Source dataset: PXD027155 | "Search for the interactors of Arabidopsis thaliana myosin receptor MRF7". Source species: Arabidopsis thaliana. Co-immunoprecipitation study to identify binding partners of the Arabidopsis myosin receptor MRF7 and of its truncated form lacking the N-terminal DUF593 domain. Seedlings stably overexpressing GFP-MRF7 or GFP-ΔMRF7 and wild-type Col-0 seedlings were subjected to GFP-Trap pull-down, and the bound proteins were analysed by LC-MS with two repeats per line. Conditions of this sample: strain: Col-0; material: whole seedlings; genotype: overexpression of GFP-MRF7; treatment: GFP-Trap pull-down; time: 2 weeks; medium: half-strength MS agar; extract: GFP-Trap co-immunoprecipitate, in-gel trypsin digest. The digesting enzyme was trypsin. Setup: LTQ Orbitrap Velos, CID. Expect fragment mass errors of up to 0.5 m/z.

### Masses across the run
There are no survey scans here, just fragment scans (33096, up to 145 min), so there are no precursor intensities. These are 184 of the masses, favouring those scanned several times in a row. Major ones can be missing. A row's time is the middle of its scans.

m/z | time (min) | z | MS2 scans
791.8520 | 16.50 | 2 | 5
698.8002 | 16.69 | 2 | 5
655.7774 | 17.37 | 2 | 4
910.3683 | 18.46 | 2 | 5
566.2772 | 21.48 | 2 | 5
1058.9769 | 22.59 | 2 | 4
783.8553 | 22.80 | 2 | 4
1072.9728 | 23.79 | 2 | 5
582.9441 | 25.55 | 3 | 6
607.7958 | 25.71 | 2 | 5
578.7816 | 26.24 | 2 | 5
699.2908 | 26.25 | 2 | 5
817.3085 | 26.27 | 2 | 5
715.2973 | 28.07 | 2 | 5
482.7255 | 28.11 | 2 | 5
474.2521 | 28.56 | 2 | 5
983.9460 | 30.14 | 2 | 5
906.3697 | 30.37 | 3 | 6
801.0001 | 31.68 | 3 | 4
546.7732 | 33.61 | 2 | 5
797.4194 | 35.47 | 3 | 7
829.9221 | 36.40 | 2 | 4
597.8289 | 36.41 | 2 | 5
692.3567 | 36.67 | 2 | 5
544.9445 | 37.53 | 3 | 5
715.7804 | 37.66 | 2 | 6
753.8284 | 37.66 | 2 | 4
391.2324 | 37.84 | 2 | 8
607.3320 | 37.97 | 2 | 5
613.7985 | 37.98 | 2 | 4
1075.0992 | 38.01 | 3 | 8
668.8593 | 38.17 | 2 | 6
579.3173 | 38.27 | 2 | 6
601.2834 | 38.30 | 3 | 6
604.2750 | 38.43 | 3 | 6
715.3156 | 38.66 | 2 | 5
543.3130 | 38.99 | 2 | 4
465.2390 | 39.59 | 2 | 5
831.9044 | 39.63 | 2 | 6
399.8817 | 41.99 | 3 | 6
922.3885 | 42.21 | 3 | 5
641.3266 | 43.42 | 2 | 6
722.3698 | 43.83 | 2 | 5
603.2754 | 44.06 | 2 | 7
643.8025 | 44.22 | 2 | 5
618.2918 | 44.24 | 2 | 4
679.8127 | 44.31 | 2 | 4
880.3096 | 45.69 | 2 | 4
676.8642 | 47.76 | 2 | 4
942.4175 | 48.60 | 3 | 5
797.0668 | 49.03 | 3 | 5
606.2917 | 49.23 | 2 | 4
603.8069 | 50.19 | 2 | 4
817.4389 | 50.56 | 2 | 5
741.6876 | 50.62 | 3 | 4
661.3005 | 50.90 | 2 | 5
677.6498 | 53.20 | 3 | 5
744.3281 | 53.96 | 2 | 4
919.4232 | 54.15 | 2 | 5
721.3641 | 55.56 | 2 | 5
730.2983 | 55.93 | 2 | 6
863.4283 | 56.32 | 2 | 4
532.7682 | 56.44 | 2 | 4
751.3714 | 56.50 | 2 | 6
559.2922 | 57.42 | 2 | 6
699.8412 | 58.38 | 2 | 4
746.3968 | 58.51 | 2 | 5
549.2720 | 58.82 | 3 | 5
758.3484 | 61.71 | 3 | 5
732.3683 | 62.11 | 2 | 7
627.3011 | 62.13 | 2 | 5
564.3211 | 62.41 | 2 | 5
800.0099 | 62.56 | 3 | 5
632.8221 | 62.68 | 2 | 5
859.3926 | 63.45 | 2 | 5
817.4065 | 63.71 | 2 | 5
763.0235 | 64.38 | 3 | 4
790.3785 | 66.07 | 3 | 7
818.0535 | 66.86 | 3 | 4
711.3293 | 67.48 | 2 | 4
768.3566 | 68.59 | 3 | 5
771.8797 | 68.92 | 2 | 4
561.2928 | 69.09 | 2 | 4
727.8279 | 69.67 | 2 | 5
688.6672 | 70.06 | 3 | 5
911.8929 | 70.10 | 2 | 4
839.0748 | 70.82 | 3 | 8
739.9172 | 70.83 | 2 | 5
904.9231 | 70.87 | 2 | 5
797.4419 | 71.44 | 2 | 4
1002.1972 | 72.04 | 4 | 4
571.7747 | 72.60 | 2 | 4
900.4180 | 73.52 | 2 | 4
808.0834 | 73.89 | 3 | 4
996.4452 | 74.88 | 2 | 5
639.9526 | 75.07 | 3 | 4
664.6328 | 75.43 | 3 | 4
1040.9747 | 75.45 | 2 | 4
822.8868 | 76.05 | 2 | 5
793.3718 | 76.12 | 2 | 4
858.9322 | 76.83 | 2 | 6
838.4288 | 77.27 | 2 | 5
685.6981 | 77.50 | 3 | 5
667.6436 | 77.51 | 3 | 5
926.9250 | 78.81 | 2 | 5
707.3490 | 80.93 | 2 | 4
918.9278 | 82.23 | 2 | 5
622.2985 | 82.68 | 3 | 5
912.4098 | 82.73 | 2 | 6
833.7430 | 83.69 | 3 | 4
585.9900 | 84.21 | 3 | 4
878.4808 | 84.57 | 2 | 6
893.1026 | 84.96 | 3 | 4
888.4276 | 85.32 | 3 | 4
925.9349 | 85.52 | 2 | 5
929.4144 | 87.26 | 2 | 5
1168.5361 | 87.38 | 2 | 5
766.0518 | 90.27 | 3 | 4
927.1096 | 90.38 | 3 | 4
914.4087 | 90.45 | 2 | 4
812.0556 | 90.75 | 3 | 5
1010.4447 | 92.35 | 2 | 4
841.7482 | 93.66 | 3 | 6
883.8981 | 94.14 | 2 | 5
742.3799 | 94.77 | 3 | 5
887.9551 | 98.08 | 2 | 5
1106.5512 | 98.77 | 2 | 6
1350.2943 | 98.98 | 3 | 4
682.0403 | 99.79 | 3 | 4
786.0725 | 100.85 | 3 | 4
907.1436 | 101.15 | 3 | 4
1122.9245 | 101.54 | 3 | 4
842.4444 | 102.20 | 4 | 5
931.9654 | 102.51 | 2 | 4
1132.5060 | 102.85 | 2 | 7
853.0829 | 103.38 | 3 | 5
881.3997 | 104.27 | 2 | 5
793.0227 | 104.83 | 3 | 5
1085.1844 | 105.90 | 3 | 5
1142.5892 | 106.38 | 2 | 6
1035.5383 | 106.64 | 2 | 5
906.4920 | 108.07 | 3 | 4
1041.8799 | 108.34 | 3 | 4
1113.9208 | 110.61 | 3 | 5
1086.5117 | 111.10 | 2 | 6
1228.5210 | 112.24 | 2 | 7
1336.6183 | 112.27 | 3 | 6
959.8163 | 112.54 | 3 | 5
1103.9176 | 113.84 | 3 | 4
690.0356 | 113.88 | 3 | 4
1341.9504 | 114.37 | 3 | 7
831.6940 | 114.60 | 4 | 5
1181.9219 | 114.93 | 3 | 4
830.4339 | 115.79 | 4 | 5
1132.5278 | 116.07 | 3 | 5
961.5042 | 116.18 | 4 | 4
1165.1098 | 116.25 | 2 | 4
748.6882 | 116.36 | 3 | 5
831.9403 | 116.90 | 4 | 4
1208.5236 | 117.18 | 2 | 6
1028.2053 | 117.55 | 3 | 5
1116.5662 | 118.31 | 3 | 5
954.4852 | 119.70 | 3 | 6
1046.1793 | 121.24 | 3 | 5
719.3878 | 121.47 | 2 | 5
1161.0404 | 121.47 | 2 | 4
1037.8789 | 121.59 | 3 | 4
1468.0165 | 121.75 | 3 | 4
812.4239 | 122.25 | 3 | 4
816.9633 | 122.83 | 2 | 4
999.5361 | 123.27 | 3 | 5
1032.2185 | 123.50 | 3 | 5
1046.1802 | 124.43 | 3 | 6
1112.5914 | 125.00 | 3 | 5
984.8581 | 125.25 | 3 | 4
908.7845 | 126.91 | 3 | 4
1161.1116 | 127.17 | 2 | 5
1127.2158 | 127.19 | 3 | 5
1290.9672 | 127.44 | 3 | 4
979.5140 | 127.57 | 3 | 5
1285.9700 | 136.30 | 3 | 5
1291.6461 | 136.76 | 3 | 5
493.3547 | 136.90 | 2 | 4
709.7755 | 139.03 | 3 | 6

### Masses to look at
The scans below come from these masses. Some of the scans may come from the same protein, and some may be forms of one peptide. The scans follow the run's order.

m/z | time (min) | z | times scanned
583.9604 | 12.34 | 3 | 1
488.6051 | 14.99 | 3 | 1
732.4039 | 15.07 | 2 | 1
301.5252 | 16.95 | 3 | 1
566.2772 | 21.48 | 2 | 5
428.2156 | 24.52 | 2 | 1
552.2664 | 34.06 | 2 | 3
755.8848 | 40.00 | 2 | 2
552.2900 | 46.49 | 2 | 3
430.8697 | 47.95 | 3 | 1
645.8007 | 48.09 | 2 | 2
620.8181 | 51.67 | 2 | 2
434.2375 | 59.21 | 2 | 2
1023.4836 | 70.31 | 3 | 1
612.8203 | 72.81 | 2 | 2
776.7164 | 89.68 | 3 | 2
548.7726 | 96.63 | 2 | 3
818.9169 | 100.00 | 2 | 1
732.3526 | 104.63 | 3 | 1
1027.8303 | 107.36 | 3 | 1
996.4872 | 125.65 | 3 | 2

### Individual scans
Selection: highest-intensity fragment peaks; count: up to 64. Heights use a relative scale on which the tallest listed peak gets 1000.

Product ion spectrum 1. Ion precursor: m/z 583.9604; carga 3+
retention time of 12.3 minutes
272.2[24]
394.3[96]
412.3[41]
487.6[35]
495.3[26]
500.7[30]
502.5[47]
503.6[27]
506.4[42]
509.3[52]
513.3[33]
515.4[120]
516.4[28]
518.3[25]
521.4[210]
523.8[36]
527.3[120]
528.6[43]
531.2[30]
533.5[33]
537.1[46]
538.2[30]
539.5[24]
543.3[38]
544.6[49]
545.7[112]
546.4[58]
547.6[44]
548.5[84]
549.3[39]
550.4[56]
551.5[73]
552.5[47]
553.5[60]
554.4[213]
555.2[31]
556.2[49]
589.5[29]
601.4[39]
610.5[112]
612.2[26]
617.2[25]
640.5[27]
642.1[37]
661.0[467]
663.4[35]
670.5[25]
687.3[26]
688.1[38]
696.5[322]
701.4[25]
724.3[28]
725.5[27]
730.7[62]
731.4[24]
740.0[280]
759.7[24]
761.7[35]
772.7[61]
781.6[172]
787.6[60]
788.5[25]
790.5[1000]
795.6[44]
Best candidate: AVTSATESSEPTATNKR - 99%
Peak annotations: 272.2 b3 | 394.3 y7 2+ | 518.3 y4 | 527.3 y15 3+ | 531.2 b6 | 545.7 y10 2+ | 554.4 y16-H2O 3+ | 610.5 y11 2+ | 661.0 y12 2+ | 696.5 y13 2+ | 740.0 y14 2+ | 781.6 y15-H2O 2+ | 787.6 y7 | 790.5 y15 2+

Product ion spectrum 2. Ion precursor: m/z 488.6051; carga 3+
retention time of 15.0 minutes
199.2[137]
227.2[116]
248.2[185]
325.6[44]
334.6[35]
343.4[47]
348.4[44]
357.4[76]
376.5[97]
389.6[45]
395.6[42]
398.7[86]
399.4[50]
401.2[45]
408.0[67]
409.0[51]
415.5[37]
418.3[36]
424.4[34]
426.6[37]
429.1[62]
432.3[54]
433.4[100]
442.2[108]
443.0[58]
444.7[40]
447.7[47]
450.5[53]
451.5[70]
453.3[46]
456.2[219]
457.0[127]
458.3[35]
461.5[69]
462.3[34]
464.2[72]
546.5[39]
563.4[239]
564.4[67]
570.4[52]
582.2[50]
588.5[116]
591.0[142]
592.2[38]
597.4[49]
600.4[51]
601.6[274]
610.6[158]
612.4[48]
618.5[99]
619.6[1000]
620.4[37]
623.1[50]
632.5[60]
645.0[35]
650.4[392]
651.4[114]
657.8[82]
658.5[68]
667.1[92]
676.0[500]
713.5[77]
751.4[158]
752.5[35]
Best candidate: ILKQETTSVSETK - 99%
Peak annotations: 199.2 a2 | 227.2 b2 | 248.2 y2 | 376.5 y7 2+ | 464.2 y4 | 563.4 y5 | 564.4 y5 13C | 610.6 y11-H2O 2+ | 612.4 b5 | 619.6 y11 2+ | 650.4 y6 | 651.4 y6 13C | 667.1 y12-H2O 2+ | 676.0 y12 2+ | 713.5 b6 | 751.4 y7 | 752.5 y7 13C

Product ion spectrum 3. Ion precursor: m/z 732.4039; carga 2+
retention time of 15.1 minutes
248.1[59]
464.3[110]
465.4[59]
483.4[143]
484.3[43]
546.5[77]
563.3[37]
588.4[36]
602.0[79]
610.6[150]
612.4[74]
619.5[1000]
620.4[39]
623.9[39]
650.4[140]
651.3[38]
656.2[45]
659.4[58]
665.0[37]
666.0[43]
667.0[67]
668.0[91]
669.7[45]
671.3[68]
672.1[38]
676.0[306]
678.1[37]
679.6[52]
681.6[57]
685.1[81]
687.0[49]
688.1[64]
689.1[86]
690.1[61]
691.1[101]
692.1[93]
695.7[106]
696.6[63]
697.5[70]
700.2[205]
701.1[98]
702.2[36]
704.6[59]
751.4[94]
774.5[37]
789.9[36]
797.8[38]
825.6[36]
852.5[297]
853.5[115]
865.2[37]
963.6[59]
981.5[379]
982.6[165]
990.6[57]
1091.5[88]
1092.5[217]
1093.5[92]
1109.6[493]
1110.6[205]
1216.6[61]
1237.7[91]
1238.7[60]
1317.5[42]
Same neutral mass as scan 2, in a different charge state and at about the same time. Recurring here: that scan's b5, y2, y4, y5, y6, y7, y11 2+ and y12 2+.
Best candidate: ILKQETTSVSETK - 99%
Peak annotations: 248.1 y2 | 464.3 y4 | 483.4 b4 | 484.3 b4 13C | 563.3 y5 | 610.6 y11-H2O 2+ | 612.4 b5 | 619.5 y11 2+ | 650.4 y6 | 651.3 y6 13C | 676.0 y12 2+ | 751.4 y7 | 852.5 y8 | 853.5 y8 13C | 963.6 y9-H2O | 981.5 y9 | 1091.5 y10-H2O | 1092.5 y10-NH3 | 1093.5 y10-NH3 13C | 1109.6 y10 | 1110.6 y10 13C | 1216.6 b11 | 1237.7 y11 | 1238.7 y11 13C

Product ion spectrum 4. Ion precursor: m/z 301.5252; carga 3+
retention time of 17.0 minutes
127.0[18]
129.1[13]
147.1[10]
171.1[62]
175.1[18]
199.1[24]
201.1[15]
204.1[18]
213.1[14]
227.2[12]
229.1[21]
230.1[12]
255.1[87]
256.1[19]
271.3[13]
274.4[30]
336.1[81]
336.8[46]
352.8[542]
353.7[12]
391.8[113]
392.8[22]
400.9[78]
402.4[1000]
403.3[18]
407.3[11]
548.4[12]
Best candidate: VVRLYPR - 95%
Peak annotations: 171.1 a2 | 199.1 b2 | 255.1 y2-NH3 | 352.8 y5 2+ | 402.4 y6 2+

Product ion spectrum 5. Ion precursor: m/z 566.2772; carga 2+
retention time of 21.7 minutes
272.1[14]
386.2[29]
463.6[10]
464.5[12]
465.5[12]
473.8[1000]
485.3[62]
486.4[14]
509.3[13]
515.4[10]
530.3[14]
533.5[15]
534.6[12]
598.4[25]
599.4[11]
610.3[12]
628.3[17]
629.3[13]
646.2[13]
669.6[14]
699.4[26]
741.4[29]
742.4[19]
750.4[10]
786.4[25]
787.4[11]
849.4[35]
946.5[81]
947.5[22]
Best candidate: none found

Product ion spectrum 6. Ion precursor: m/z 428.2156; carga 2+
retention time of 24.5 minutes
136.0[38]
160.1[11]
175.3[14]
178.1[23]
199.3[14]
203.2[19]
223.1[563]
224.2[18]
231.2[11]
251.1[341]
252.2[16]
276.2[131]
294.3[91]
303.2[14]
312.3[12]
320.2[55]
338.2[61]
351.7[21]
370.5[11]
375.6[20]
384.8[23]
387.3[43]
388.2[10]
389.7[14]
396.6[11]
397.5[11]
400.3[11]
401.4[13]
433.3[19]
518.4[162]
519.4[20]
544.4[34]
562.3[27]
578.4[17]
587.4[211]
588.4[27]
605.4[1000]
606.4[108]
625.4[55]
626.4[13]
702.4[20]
Best candidate: SYSLETR - 99%
Peak annotations: 136.0 Imm-Y | 223.1 a2 | 251.1 b2 | 276.2 y2 | 294.3 y5-H2O 2+ | 320.2 b3-H2O | 338.2 b3 | 384.8 y6 2+ | 387.3 y3-H2O | 518.4 y4 | 519.4 y4 13C | 562.3 b5-H2O | 587.4 y5-H2O | 605.4 y5 | 606.4 y5 13C

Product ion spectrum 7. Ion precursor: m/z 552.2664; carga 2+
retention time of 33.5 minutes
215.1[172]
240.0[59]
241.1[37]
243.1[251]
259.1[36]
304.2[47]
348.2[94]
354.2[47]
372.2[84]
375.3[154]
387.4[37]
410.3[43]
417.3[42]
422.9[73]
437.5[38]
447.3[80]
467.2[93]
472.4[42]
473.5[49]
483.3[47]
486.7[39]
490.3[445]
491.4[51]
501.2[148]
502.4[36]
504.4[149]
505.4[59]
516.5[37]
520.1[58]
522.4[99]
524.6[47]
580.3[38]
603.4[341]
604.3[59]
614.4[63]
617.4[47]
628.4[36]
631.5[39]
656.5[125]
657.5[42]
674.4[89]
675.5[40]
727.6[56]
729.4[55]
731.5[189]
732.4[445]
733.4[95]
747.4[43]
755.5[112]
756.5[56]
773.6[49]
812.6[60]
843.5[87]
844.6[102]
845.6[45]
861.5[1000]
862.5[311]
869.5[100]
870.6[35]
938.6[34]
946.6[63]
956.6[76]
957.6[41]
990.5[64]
Best candidate: LEEELDAER - 99%
Peak annotations: 215.1 a2 | 243.1 b2 | 304.2 y2 | 354.2 b3-H2O | 372.2 b3 | 375.3 y3 | 483.3 b4-H2O | 490.3 y4 | 491.4 y4 13C | 501.2 b4 | 603.4 y5 | 604.3 y5 13C | 614.4 b5 | 729.4 b6 | 732.4 y6 | 733.4 y6 13C | 843.5 y7-H2O | 861.5 y7 | 862.5 y7 13C | 990.5 y8

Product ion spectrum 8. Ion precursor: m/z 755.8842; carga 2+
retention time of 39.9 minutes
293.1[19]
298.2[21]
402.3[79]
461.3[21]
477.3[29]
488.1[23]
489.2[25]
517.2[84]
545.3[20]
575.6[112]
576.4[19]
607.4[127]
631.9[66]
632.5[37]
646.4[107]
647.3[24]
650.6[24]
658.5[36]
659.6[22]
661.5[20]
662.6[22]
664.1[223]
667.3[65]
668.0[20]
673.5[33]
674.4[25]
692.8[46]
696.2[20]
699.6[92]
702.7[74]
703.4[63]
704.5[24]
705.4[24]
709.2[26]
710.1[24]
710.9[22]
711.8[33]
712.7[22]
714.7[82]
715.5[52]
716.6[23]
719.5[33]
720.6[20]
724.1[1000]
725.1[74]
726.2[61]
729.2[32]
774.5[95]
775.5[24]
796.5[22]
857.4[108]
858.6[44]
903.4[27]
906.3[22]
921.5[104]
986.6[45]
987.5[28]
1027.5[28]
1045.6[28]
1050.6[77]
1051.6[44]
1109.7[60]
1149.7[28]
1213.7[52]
Best candidate: IALYEM[Oxidation]KEDVQR - 99%
Peak annotations: 402.3 y3 | 517.2 y4 or y8-H2O 2+ | 607.4 y9 2+ | 646.4 y5 | 647.3 y5 13C | 664.1 y10 2+ | 699.6 y11 2+ | 719.5 b6-H2O | 720.6 b6-H2O 13C | 774.5 y6 | 775.5 y6 13C | 921.5 y7 | 1050.6 y8 | 1051.6 y8 13C | 1109.7 b9 | 1213.7 y9

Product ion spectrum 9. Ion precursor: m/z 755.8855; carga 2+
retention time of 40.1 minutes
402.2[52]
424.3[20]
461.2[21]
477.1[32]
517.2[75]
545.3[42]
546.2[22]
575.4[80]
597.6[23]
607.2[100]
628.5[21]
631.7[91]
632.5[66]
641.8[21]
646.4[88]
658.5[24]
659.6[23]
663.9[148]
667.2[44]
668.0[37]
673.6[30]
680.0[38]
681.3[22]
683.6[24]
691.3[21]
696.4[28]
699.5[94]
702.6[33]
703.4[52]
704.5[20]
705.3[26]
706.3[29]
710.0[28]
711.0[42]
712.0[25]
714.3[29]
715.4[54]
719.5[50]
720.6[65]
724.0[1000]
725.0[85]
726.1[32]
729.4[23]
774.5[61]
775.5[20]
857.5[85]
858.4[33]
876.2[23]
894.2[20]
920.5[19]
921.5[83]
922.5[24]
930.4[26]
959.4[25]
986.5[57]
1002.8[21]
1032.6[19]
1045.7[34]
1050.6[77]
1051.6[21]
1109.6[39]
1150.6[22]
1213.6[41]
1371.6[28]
Same precursor as scan 8 and at about the same time. Shared peaks include that scan's y5, y6, y7, y8, y9, y9 2+, y10 2+ and y11 2+.
Best candidate: IALYEM[Oxidation]KEDVQR - 99%
Peak annotations: 402.2 y3 | 607.2 y9 2+ | 646.4 y5 | 663.9 y10 2+ | 699.5 y11 2+ | 719.5 b6-H2O | 774.5 y6 | 775.5 y6 13C | 921.5 y7 | 922.5 y7 13C | 1032.6 y8-H2O | 1050.6 y8 | 1051.6 y8 13C | 1109.6 b9 | 1213.6 y9

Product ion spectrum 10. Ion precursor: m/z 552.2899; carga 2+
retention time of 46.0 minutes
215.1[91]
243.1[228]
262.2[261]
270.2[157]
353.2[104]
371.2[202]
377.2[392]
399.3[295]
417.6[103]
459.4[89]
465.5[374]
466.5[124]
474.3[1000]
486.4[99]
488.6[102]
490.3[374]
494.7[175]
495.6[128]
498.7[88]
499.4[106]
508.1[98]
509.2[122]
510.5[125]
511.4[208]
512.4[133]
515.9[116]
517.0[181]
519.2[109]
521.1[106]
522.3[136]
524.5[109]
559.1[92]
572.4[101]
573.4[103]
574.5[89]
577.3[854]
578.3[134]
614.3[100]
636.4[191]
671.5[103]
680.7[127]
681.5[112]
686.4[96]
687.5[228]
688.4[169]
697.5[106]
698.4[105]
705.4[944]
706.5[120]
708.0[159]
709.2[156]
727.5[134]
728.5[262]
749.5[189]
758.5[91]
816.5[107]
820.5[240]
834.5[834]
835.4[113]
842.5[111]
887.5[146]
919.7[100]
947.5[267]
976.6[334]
Best candidate: GVIEQSLDSR - 99%
Peak annotations: 262.2 y2 | 270.2 b3 | 353.2 y6 2+ | 371.2 a4 | 377.2 y3 | 399.3 b4 | 474.3 y8 2+ | 490.3 y4 | 577.3 y5 | 578.3 y5 13C | 614.3 b6 | 705.4 y6 | 706.5 y6 13C | 727.5 b7 | 816.5 y7-H2O | 834.5 y7 | 835.4 y7 13C | 842.5 b8 | 947.5 y8

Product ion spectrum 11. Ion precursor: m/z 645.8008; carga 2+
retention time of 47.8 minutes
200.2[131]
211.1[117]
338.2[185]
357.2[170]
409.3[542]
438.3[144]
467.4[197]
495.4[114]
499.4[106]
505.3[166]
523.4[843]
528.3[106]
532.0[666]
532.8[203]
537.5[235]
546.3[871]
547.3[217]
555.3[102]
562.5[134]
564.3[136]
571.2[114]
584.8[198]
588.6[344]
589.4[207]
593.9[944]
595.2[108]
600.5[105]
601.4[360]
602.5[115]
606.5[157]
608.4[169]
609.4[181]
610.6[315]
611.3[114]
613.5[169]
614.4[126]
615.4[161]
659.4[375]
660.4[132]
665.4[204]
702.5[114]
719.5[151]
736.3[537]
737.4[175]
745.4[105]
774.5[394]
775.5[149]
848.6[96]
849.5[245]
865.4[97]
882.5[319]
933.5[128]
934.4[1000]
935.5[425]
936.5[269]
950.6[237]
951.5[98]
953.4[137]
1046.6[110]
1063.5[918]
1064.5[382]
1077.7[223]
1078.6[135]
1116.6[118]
Best candidate: NLEC[Carbamidomethyl]DLHAYR - 99%
Peak annotations: 200.2 a2 | 211.1 b2-NH3 | 338.2 y2 | 357.2 b3 | 409.3 y3 | 528.3 y4-H2O | 546.3 y4 | 547.3 y4 13C | 659.4 y5 | 660.4 y5 13C | 745.4 b6 | 774.5 y6 | 775.5 y6 13C | 865.4 b7-NH3 | 882.5 b7 | 934.4 y7 | 935.5 y7 13C | 953.4 b8 | 1063.5 y8 | 1064.5 y8 13C | 1116.6 b9

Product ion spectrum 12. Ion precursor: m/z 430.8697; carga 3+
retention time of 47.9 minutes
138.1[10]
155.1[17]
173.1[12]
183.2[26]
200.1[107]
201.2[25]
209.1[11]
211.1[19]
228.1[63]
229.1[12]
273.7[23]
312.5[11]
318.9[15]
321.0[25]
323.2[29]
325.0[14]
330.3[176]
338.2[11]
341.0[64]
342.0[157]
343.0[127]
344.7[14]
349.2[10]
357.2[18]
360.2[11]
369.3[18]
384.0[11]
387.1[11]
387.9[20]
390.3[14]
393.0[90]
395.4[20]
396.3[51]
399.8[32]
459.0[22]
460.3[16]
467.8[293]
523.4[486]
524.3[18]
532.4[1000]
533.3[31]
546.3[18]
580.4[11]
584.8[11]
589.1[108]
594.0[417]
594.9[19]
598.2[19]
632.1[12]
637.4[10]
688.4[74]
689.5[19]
Best candidate: NLEC[Carbamidomethyl]DLHAYR - 99%
Peak annotations: 200.1 a2 | 228.1 b2 | 273.7 y4 2+ | 330.3 y5 2+ | 393.0 y9 3+ | 467.8 y7 2+ | 523.4 y8-H2O 2+ | 532.4 y8 2+ | 589.1 y9 2+

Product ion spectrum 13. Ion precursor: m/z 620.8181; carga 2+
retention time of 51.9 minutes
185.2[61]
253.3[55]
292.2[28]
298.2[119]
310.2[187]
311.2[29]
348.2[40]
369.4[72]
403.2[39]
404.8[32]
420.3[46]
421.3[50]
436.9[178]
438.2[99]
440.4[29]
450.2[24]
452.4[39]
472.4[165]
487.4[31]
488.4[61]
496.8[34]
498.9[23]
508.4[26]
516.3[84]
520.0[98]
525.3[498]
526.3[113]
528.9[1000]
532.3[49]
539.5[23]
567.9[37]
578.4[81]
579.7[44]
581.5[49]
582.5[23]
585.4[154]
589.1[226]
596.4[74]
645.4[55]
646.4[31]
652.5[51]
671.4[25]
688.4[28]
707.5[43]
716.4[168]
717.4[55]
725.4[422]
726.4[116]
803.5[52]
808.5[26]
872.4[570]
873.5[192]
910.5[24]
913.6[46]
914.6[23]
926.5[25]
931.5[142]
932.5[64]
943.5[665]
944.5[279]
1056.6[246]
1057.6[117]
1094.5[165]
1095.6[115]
Best candidate: ALLAM[Oxidation]EASQYK - 99%
Peak annotations: 185.2 b2 | 292.2 y2-H2O | 298.2 b3 | 310.2 y2 | 369.4 b4 | 420.3 y3-H2O | 421.3 y3-NH3 | 436.9 y7 2+ | 438.2 y3 | 472.4 y8 2+ | 508.4 y4-NH3 | 516.3 b5 | 520.0 y9-H2O 2+ | 525.3 y4 | 526.3 y4 13C | 528.9 y9 2+ | 578.4 y5-H2O | 585.4 y10 2+ | 596.4 y5 | 645.4 b6 | 688.4 a7 | 716.4 b7 | 717.4 b7 13C | 725.4 y6 | 726.4 y6 13C | 803.5 b8 | 872.4 y7 | 873.5 y7 13C | 913.6 b9-H2O | 926.5 y8-NH3 | 931.5 b9 | 932.5 b9 13C | 943.5 y8 | 944.5 y8 13C | 1056.6 y9 | 1057.6 y9 13C | 1094.5 b10 | 1095.6 b10 13C

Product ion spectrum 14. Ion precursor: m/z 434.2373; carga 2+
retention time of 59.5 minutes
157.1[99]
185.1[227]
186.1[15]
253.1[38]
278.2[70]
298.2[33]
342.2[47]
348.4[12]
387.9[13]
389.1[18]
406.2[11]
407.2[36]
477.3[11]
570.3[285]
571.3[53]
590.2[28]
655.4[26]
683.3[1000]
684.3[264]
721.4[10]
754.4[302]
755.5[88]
Against scan 8, this peptide measures about 643.29 Da lighter. Shifted by that mass, divided by the ion's charge: scan 8's y7 to 278.2 (y2 here), y8 to 407.2 (y3 here), y9 to 570.3 (y4 here), y10 2+ to 342.2 (y5 2+ here).
Best candidate: IALYEMK - 99%
Peak annotations: 157.1 a2 | 185.1 b2 | 278.2 y2 | 298.2 b3 | 342.2 y5 2+ | 407.2 y3 | 570.3 y4 | 571.3 y4 13C | 590.2 b5 | 683.3 y5 | 684.3 y5 13C | 721.4 b6 | 754.4 y6 | 755.5 y6 13C

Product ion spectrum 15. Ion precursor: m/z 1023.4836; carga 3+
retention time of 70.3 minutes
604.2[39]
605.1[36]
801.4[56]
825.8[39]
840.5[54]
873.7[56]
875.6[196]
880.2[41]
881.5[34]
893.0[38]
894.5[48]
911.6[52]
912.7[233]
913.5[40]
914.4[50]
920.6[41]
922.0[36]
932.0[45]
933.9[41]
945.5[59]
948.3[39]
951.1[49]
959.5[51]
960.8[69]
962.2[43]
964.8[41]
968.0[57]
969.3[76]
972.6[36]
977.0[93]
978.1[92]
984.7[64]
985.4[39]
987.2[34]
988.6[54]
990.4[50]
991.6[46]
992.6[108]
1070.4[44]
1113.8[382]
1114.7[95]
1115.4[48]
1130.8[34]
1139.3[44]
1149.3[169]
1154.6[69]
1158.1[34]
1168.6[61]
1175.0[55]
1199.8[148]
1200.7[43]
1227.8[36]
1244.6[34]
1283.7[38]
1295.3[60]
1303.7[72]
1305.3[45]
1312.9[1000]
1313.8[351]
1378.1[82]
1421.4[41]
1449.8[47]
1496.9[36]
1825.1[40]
Best candidate: VAGSEPETASVSEPTEN[Deamidated]VEQDAHVTTTPGK - 55%; alternatively VAGSEPETASVSEPTENVEQDAHVTTTPGK at M+1 - 15%; alternatively VAGSEPETASVSEPTENVEQ[Deamidated]DAHVTTTPGK - 5%
Peak annotations (top candidate): 840.5 y8 | 894.5 y9-NH3 | 911.6 y9 | 912.7 y17 2+ or y26-H2O 3+ | 1113.8 y21 2+ | 1149.3 y22 2+ | 1154.6 y11 | 1199.8 y23 2+ | 1244.6 b13 | 1312.9 y25 2+ | 1378.1 y26 2+ | 1421.4 y27 2+ | 1449.8 y28 2+ | 1825.1 y17

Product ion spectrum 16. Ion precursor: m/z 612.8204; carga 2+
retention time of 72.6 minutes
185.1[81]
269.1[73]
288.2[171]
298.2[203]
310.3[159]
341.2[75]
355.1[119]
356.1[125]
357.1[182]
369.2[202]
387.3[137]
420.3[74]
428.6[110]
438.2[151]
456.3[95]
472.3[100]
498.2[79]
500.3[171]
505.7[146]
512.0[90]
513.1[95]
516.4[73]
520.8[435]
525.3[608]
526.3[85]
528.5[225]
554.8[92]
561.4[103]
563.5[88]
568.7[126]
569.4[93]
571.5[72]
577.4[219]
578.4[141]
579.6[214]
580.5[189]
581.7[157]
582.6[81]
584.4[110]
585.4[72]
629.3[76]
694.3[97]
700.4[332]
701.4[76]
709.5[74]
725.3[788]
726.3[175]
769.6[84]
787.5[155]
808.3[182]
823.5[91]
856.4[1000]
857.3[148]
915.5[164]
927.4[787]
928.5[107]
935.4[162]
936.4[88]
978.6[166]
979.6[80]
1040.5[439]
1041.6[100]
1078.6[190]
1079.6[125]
Compared with scan 13, this peptide measures about 16.00 Da lighter. Shared peaks include that scan's b2, b3, b4, y2, y3, y4 and y6. Moved by the same mass: scan 13's b5 to 500.3, b6 to 629.3, b7 to 700.4, b8 to 787.5, b9 to 915.5.
Best candidate: ALLAMEASQYK - 99%
Peak annotations: 185.1 b2 | 298.2 b3 | 310.3 y2 | 341.2 a4 | 369.2 b4 | 420.3 y3-H2O | 438.2 y3 | 472.3 a5 | 500.3 b5 | 520.8 y9 2+ | 525.3 y4 | 526.3 y4 13C | 577.4 y10 2+ | 629.3 b6 | 700.4 b7 | 701.4 b7 13C | 725.3 y6 | 726.3 y6 13C | 787.5 b8 | 856.4 y7 | 857.3 y7 13C | 915.5 b9 | 927.4 y8 | 928.5 y8 13C | 1040.5 y9 | 1041.6 y9 13C | 1078.6 b10 | 1079.6 b10 13C

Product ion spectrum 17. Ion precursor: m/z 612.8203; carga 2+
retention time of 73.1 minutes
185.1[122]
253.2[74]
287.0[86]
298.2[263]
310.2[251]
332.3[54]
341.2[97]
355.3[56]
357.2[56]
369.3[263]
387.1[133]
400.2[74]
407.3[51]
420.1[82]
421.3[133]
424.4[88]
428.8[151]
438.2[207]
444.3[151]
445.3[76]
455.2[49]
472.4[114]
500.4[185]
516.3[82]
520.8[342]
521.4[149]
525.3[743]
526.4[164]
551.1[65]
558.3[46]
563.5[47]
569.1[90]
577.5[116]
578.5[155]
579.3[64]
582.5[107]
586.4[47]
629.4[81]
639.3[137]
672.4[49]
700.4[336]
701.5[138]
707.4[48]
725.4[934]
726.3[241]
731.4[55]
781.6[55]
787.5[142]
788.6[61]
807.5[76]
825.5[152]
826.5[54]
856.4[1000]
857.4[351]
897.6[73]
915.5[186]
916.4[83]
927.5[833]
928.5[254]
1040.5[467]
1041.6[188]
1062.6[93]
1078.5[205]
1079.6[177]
Same precursor as scan 16. The peaks in common include that scan's y3, y4, y6, y7, y8, y9, y9 2+ and y10 2+.
Best candidate: ALLAMEASQYK - 99%
Peak annotations: 185.1 b2 | 298.2 b3 | 310.2 y2 | 341.2 a4 | 369.3 b4 | 421.3 y3-NH3 | 428.8 y7 2+ | 438.2 y3 | 455.2 y8-H2O 2+ | 500.4 b5 | 520.8 y9 2+ | 525.3 y4 | 526.4 y4 13C | 577.5 y10 2+ | 629.4 b6 | 672.4 a7 | 700.4 b7 | 701.5 b7 13C | 707.4 y6-H2O | 725.4 y6 | 726.3 y6 13C | 787.5 b8 | 788.6 b8 13C | 856.4 y7 | 857.4 y7 13C | 897.6 b9-H2O | 915.5 b9 | 916.4 b9 13C | 927.5 y8 | 928.5 y8 13C | 1040.5 y9 | 1041.6 y9 13C | 1078.5 b10 | 1079.6 b10 13C

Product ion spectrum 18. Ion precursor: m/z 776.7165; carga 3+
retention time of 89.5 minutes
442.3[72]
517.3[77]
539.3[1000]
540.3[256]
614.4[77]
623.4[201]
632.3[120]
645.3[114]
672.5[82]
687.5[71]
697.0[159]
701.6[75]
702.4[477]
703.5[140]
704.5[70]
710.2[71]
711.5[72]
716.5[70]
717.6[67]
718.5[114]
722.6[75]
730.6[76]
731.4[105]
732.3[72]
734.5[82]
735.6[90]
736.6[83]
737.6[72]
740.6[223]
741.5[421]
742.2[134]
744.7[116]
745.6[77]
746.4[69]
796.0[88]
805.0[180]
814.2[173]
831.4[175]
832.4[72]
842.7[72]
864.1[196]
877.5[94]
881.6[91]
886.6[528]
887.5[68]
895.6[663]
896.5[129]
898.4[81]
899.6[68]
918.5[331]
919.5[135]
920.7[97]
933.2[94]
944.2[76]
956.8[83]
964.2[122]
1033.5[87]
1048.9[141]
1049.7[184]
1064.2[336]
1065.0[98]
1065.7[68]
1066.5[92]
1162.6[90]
Best candidate: M[Oxidation]TPTKPM[Dioxidation]VVETFSEYPPLGR - 85%
Peak annotations: 442.3 y4 | 517.3 b9 2+ | 539.3 y5 | 540.3 y5 13C | 623.4 b11-H2O 2+ | 632.3 b11 2+ | 672.5 b6 | 697.0 b12-H2O 2+ | 702.4 y6 | 703.5 y6 13C | 740.6 b13-H2O 2+ | 805.0 b14-H2O 2+ | 814.2 b14 2+ | 831.4 y7 | 832.4 y7 13C | 877.5 y15 2+ | 886.6 b15-H2O 2+ | 895.6 b15 2+ | 918.5 y8 | 919.5 y8 13C | 944.2 b16 2+ | 1033.5 b9 | 1048.9 b18 2+ | 1065.7 y9 | 1162.6 b10

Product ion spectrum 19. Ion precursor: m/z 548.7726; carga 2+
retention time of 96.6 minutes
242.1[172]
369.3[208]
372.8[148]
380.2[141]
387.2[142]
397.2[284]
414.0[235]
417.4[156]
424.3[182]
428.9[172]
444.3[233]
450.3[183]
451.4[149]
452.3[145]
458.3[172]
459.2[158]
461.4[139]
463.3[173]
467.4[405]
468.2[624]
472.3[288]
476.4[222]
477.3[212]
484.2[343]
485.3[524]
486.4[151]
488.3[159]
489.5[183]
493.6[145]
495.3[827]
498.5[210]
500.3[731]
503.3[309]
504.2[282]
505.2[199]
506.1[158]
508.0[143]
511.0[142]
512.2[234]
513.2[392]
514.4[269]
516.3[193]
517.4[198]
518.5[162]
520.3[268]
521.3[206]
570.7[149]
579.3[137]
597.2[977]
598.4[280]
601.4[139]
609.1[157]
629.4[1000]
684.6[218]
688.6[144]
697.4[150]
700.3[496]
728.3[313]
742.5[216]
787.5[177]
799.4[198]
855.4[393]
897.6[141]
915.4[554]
Compared with scan 17, the neutral mass is about 128.10 Da lighter. Shared peaks include scan 17's b4, b5, b6, b7, b8 and b9. Shifted by that mass: scan 17's y4 to 397.2 (y3 here), y6 to 597.2 (y5 here), y7 to 728.3 (y6 here), y8 to 799.4 (y7 here).
Best candidate: ALLAMEASQY - 99%
Peak annotations: 369.3 b4 | 380.2 y3-NH3 | 397.2 y3 | 468.2 y4 | 500.3 b5 | 597.2 y5 | 598.4 y5 13C | 629.4 b6 | 700.3 b7 | 728.3 y6 | 787.5 b8 | 799.4 y7 | 915.4 b9

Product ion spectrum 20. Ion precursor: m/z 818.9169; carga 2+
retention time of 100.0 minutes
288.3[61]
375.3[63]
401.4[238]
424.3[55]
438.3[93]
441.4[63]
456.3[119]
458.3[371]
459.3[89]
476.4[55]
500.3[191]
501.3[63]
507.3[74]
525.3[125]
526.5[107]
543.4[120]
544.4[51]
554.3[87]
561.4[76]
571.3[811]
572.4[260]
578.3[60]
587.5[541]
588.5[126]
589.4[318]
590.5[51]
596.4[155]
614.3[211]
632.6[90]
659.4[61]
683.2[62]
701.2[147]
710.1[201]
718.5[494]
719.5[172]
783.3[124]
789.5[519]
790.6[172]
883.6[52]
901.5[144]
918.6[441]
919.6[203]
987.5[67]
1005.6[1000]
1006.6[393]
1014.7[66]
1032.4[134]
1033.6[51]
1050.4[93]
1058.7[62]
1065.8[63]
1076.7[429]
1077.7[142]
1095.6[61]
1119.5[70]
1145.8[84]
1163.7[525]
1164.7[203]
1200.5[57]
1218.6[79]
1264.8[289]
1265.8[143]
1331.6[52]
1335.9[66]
Best candidate: EATATSASEAMSVILR - 99%
Peak annotations: 288.3 y2 | 401.4 y3 | 456.3 b5-H2O | 500.3 y4 | 501.3 y4 13C | 543.4 b6-H2O | 544.4 b6-H2O 13C | 561.4 b6 | 587.5 y5 | 588.5 y5 13C | 614.3 b7-H2O | 659.4 y13-H2O 2+ | 710.1 y14-H2O 2+ | 718.5 y6 | 789.5 y7 | 790.6 y7 13C | 901.5 b10-H2O or y8-NH3 | 918.6 y8 | 987.5 y9-H2O | 1005.6 y9 | 1006.6 y9 13C | 1032.4 b11-H2O | 1033.6 b11-H2O 13C | 1050.4 b11 | 1058.7 y10-H2O | 1076.7 y10 | 1077.7 y10 13C | 1119.5 b12-H2O | 1163.7 y11 | 1164.7 y11 13C | 1218.6 b13-H2O | 1264.8 y12 | 1265.8 y12 13C | 1331.6 b14-H2O | 1335.9 y13

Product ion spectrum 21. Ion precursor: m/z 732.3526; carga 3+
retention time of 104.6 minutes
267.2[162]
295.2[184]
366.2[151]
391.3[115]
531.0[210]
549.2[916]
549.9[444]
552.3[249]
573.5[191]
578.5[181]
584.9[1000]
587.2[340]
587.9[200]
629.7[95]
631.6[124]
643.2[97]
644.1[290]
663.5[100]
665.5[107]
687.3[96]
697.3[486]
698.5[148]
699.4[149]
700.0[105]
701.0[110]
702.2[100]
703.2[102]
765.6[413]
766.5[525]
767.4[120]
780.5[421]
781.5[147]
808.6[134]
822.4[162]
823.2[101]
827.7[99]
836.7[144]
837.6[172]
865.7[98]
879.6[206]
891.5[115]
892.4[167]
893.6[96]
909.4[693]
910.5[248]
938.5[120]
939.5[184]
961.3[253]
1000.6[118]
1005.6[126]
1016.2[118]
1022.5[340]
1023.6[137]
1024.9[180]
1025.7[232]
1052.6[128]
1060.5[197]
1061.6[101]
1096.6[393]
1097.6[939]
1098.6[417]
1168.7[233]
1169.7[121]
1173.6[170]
Best candidate: MSHVELSM[Oxidation]ELLEDLNYQK - 90%; alternatively M[Oxidation]SHVELSMELLEDLNYQK - 10%
Peak annotations (top candidate): 531.0 b9 2+ | 552.3 y4 | 578.5 b10-H2O 2+ | 587.2 b10 2+ | 644.1 b11 2+ | 665.5 y5 | 697.3 b6 | 699.4 b12-H2O 2+ | 765.6 b13 2+ | 780.5 y6 | 781.5 y6 13C | 822.4 b14 2+ | 879.6 b15 2+ | 891.5 y7-H2O | 892.4 y7-NH3 | 893.6 y7-NH3 13C | 909.4 y7 | 910.5 y7 13C | 961.3 b16 2+ | 1022.5 y8 | 1023.6 y8 13C | 1060.5 b9 | 1061.6 b9 13C | 1173.6 b10

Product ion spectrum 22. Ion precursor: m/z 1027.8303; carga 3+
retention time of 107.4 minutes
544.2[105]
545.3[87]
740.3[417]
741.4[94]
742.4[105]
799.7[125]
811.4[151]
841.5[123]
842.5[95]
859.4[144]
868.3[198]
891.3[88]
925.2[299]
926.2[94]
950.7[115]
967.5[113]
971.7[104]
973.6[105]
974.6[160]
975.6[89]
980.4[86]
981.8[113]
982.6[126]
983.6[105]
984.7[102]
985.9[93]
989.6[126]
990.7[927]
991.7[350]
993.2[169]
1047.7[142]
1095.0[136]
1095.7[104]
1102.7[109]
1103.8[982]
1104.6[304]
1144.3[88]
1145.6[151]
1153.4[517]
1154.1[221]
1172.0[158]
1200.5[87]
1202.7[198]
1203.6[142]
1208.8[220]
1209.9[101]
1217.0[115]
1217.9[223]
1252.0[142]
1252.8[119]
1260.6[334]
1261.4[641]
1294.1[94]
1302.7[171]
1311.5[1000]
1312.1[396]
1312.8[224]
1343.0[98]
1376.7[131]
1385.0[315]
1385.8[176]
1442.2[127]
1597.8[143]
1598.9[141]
Best candidate: GAANFTSQVIIMNHPGQIGNGYAPVLDC[Carbamidomethyl]H - 99%
Peak annotations: 544.2 y4 | 740.3 y6 | 741.4 y6 13C | 799.7 y15 2+ | 811.4 y7 | 868.3 y16 2+ | 925.2 y17 2+ | 974.6 y8 | 975.6 y8 13C | 989.6 b10 | 990.7 y18 2+ | 1102.7 b11 | 1103.8 y20 2+ | 1145.6 y10 | 1153.4 y21 2+ | 1172.0 b23 2+ | 1202.7 y11 | 1203.6 y11 13C | 1260.6 y23 2+ | 1311.5 y24 2+ | 1385.0 y25 2+ | 1442.2 y26 2+ | 1597.8 y15 | 1598.9 y15 13C

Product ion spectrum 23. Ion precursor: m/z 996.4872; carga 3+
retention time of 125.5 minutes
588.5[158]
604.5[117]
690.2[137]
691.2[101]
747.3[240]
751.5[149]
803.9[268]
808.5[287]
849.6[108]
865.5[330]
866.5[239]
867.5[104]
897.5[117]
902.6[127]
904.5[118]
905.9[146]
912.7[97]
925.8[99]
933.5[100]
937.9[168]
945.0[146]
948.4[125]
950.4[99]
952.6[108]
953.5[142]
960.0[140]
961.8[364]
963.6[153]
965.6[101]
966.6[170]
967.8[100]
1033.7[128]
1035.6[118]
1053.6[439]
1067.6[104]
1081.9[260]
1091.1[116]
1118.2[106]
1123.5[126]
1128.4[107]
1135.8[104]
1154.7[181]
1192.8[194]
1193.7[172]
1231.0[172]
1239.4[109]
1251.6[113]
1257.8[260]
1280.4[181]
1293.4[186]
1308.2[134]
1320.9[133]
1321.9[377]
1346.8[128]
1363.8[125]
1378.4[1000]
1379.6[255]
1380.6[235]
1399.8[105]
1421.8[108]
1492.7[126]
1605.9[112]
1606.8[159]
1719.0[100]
Best candidate: NM[Oxidation]ITGTSQADC[Propionamide]AVLIIDSTTGGFEAGISK - 70%
Peak annotations: 604.5 y6 | 751.5 y7 | 808.5 y8 | 849.6 b8 | 865.5 y9 | 966.6 y10 | 967.8 y10 13C | 1035.6 b10 | 1067.6 y11 | 1154.7 y12 | 1192.8 b23 2+ | 1251.6 y13-H2O | 1280.4 b12 | 1363.8 y27 2+ | 1492.7 b14 | 1605.9 b15 | 1719.0 b16

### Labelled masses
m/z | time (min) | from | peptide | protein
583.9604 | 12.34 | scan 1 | AVTSATESSEPTATNKR | DM2 domain-containing protein (A0A5S9WY68)
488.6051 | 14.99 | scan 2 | ILKQETTSVSETK | GTD-binding domain-containing protein (A0A1P8AZT2)
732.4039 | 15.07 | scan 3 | ILKQETTSVSETK | GTD-binding domain-containing protein (A0A1P8AZT2)
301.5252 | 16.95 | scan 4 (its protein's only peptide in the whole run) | VVRLYPR | hypothetical protein (A0A7G2F8K7) (rests on one peptide)
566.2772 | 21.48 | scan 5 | unknown | -
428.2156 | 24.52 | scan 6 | SYSLETR | GTD-binding domain-containing protein (A0A1P8AZT2)
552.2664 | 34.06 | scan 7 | LEEELDAER | GTD-binding domain-containing protein (A0A1P8AZT2)
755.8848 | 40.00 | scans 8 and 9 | IALYEM[Oxidation]KEDVQR | GTD-binding domain-containing protein (A0A1P8AZT2)
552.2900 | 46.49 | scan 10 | GVIEQSLDSR | GTD-binding domain-containing protein (A0A1P8AZT2)
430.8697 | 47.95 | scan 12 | NLEC[Carbamidomethyl]DLHAYR | GTD-binding domain-containing protein (A0A1P8AZT2)
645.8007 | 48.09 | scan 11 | NLEC[Carbamidomethyl]DLHAYR | GTD-binding domain-containing protein (A0A1P8AZT2)
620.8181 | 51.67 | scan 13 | ALLAM[Oxidation]EASQYK | GTD-binding domain-containing protein (A0A1P8AZT2)
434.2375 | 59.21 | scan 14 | IALYEMK | GTD-binding domain-containing protein (A0A1P8AZT2)
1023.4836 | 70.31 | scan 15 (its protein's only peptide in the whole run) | VAGSEPETASVSEPTEN[Deamidated]VEQDAHVTTTPGK (uncertain) | MSBP1, if the peptide is right (rests on one peptide)
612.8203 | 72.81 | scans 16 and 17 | ALLAMEASQYK | GTD-binding domain-containing protein (A0A1P8AZT2)
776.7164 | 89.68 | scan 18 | M[Oxidation]TPTKPM[Dioxidation]VVETFSEYPPLGR | A1
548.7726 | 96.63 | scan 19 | ALLAMEASQY | GTD-binding domain-containing protein (A0A1P8AZT2)
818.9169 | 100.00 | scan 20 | EATATSASEAMSVILR | GTD-binding domain-containing protein (A0A1P8AZT2)
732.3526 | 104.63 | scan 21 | MSHVELSM[Oxidation]ELLEDLNYQK (site uncertain) | GTD-binding domain-containing protein (A0A1P8AZT2)
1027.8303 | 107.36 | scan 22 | GAANFTSQVIIMNHPGQIGNGYAPVLDC[Carbamidomethyl]H | A1
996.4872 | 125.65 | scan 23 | NM[Oxidation]ITGTSQADC[Propionamide]AVLIIDSTTGGFEAGISK (uncertain) | A1, if the peptide is right

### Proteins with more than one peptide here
- Scans 2, 3, 6, 7, 8, 9, 10, 11, 12, 13, 14, 16, 17, 19, 20 and 21: 11 peptides of GTD-binding domain-containing protein (At2g24140, A0A1P8AZT2). These scans cover residues 5-11, 21-57, 63-73, 80-97, 103-112, 151-160 and 197-209 of its 324 residues.
- Scans 18 and 22: 2 peptides of Elongation factor 1-alpha 1 (A1, P0DH99). These scans cover residues 324-352 and 392-411 of its 449 residues. Scan 23 may belong here too.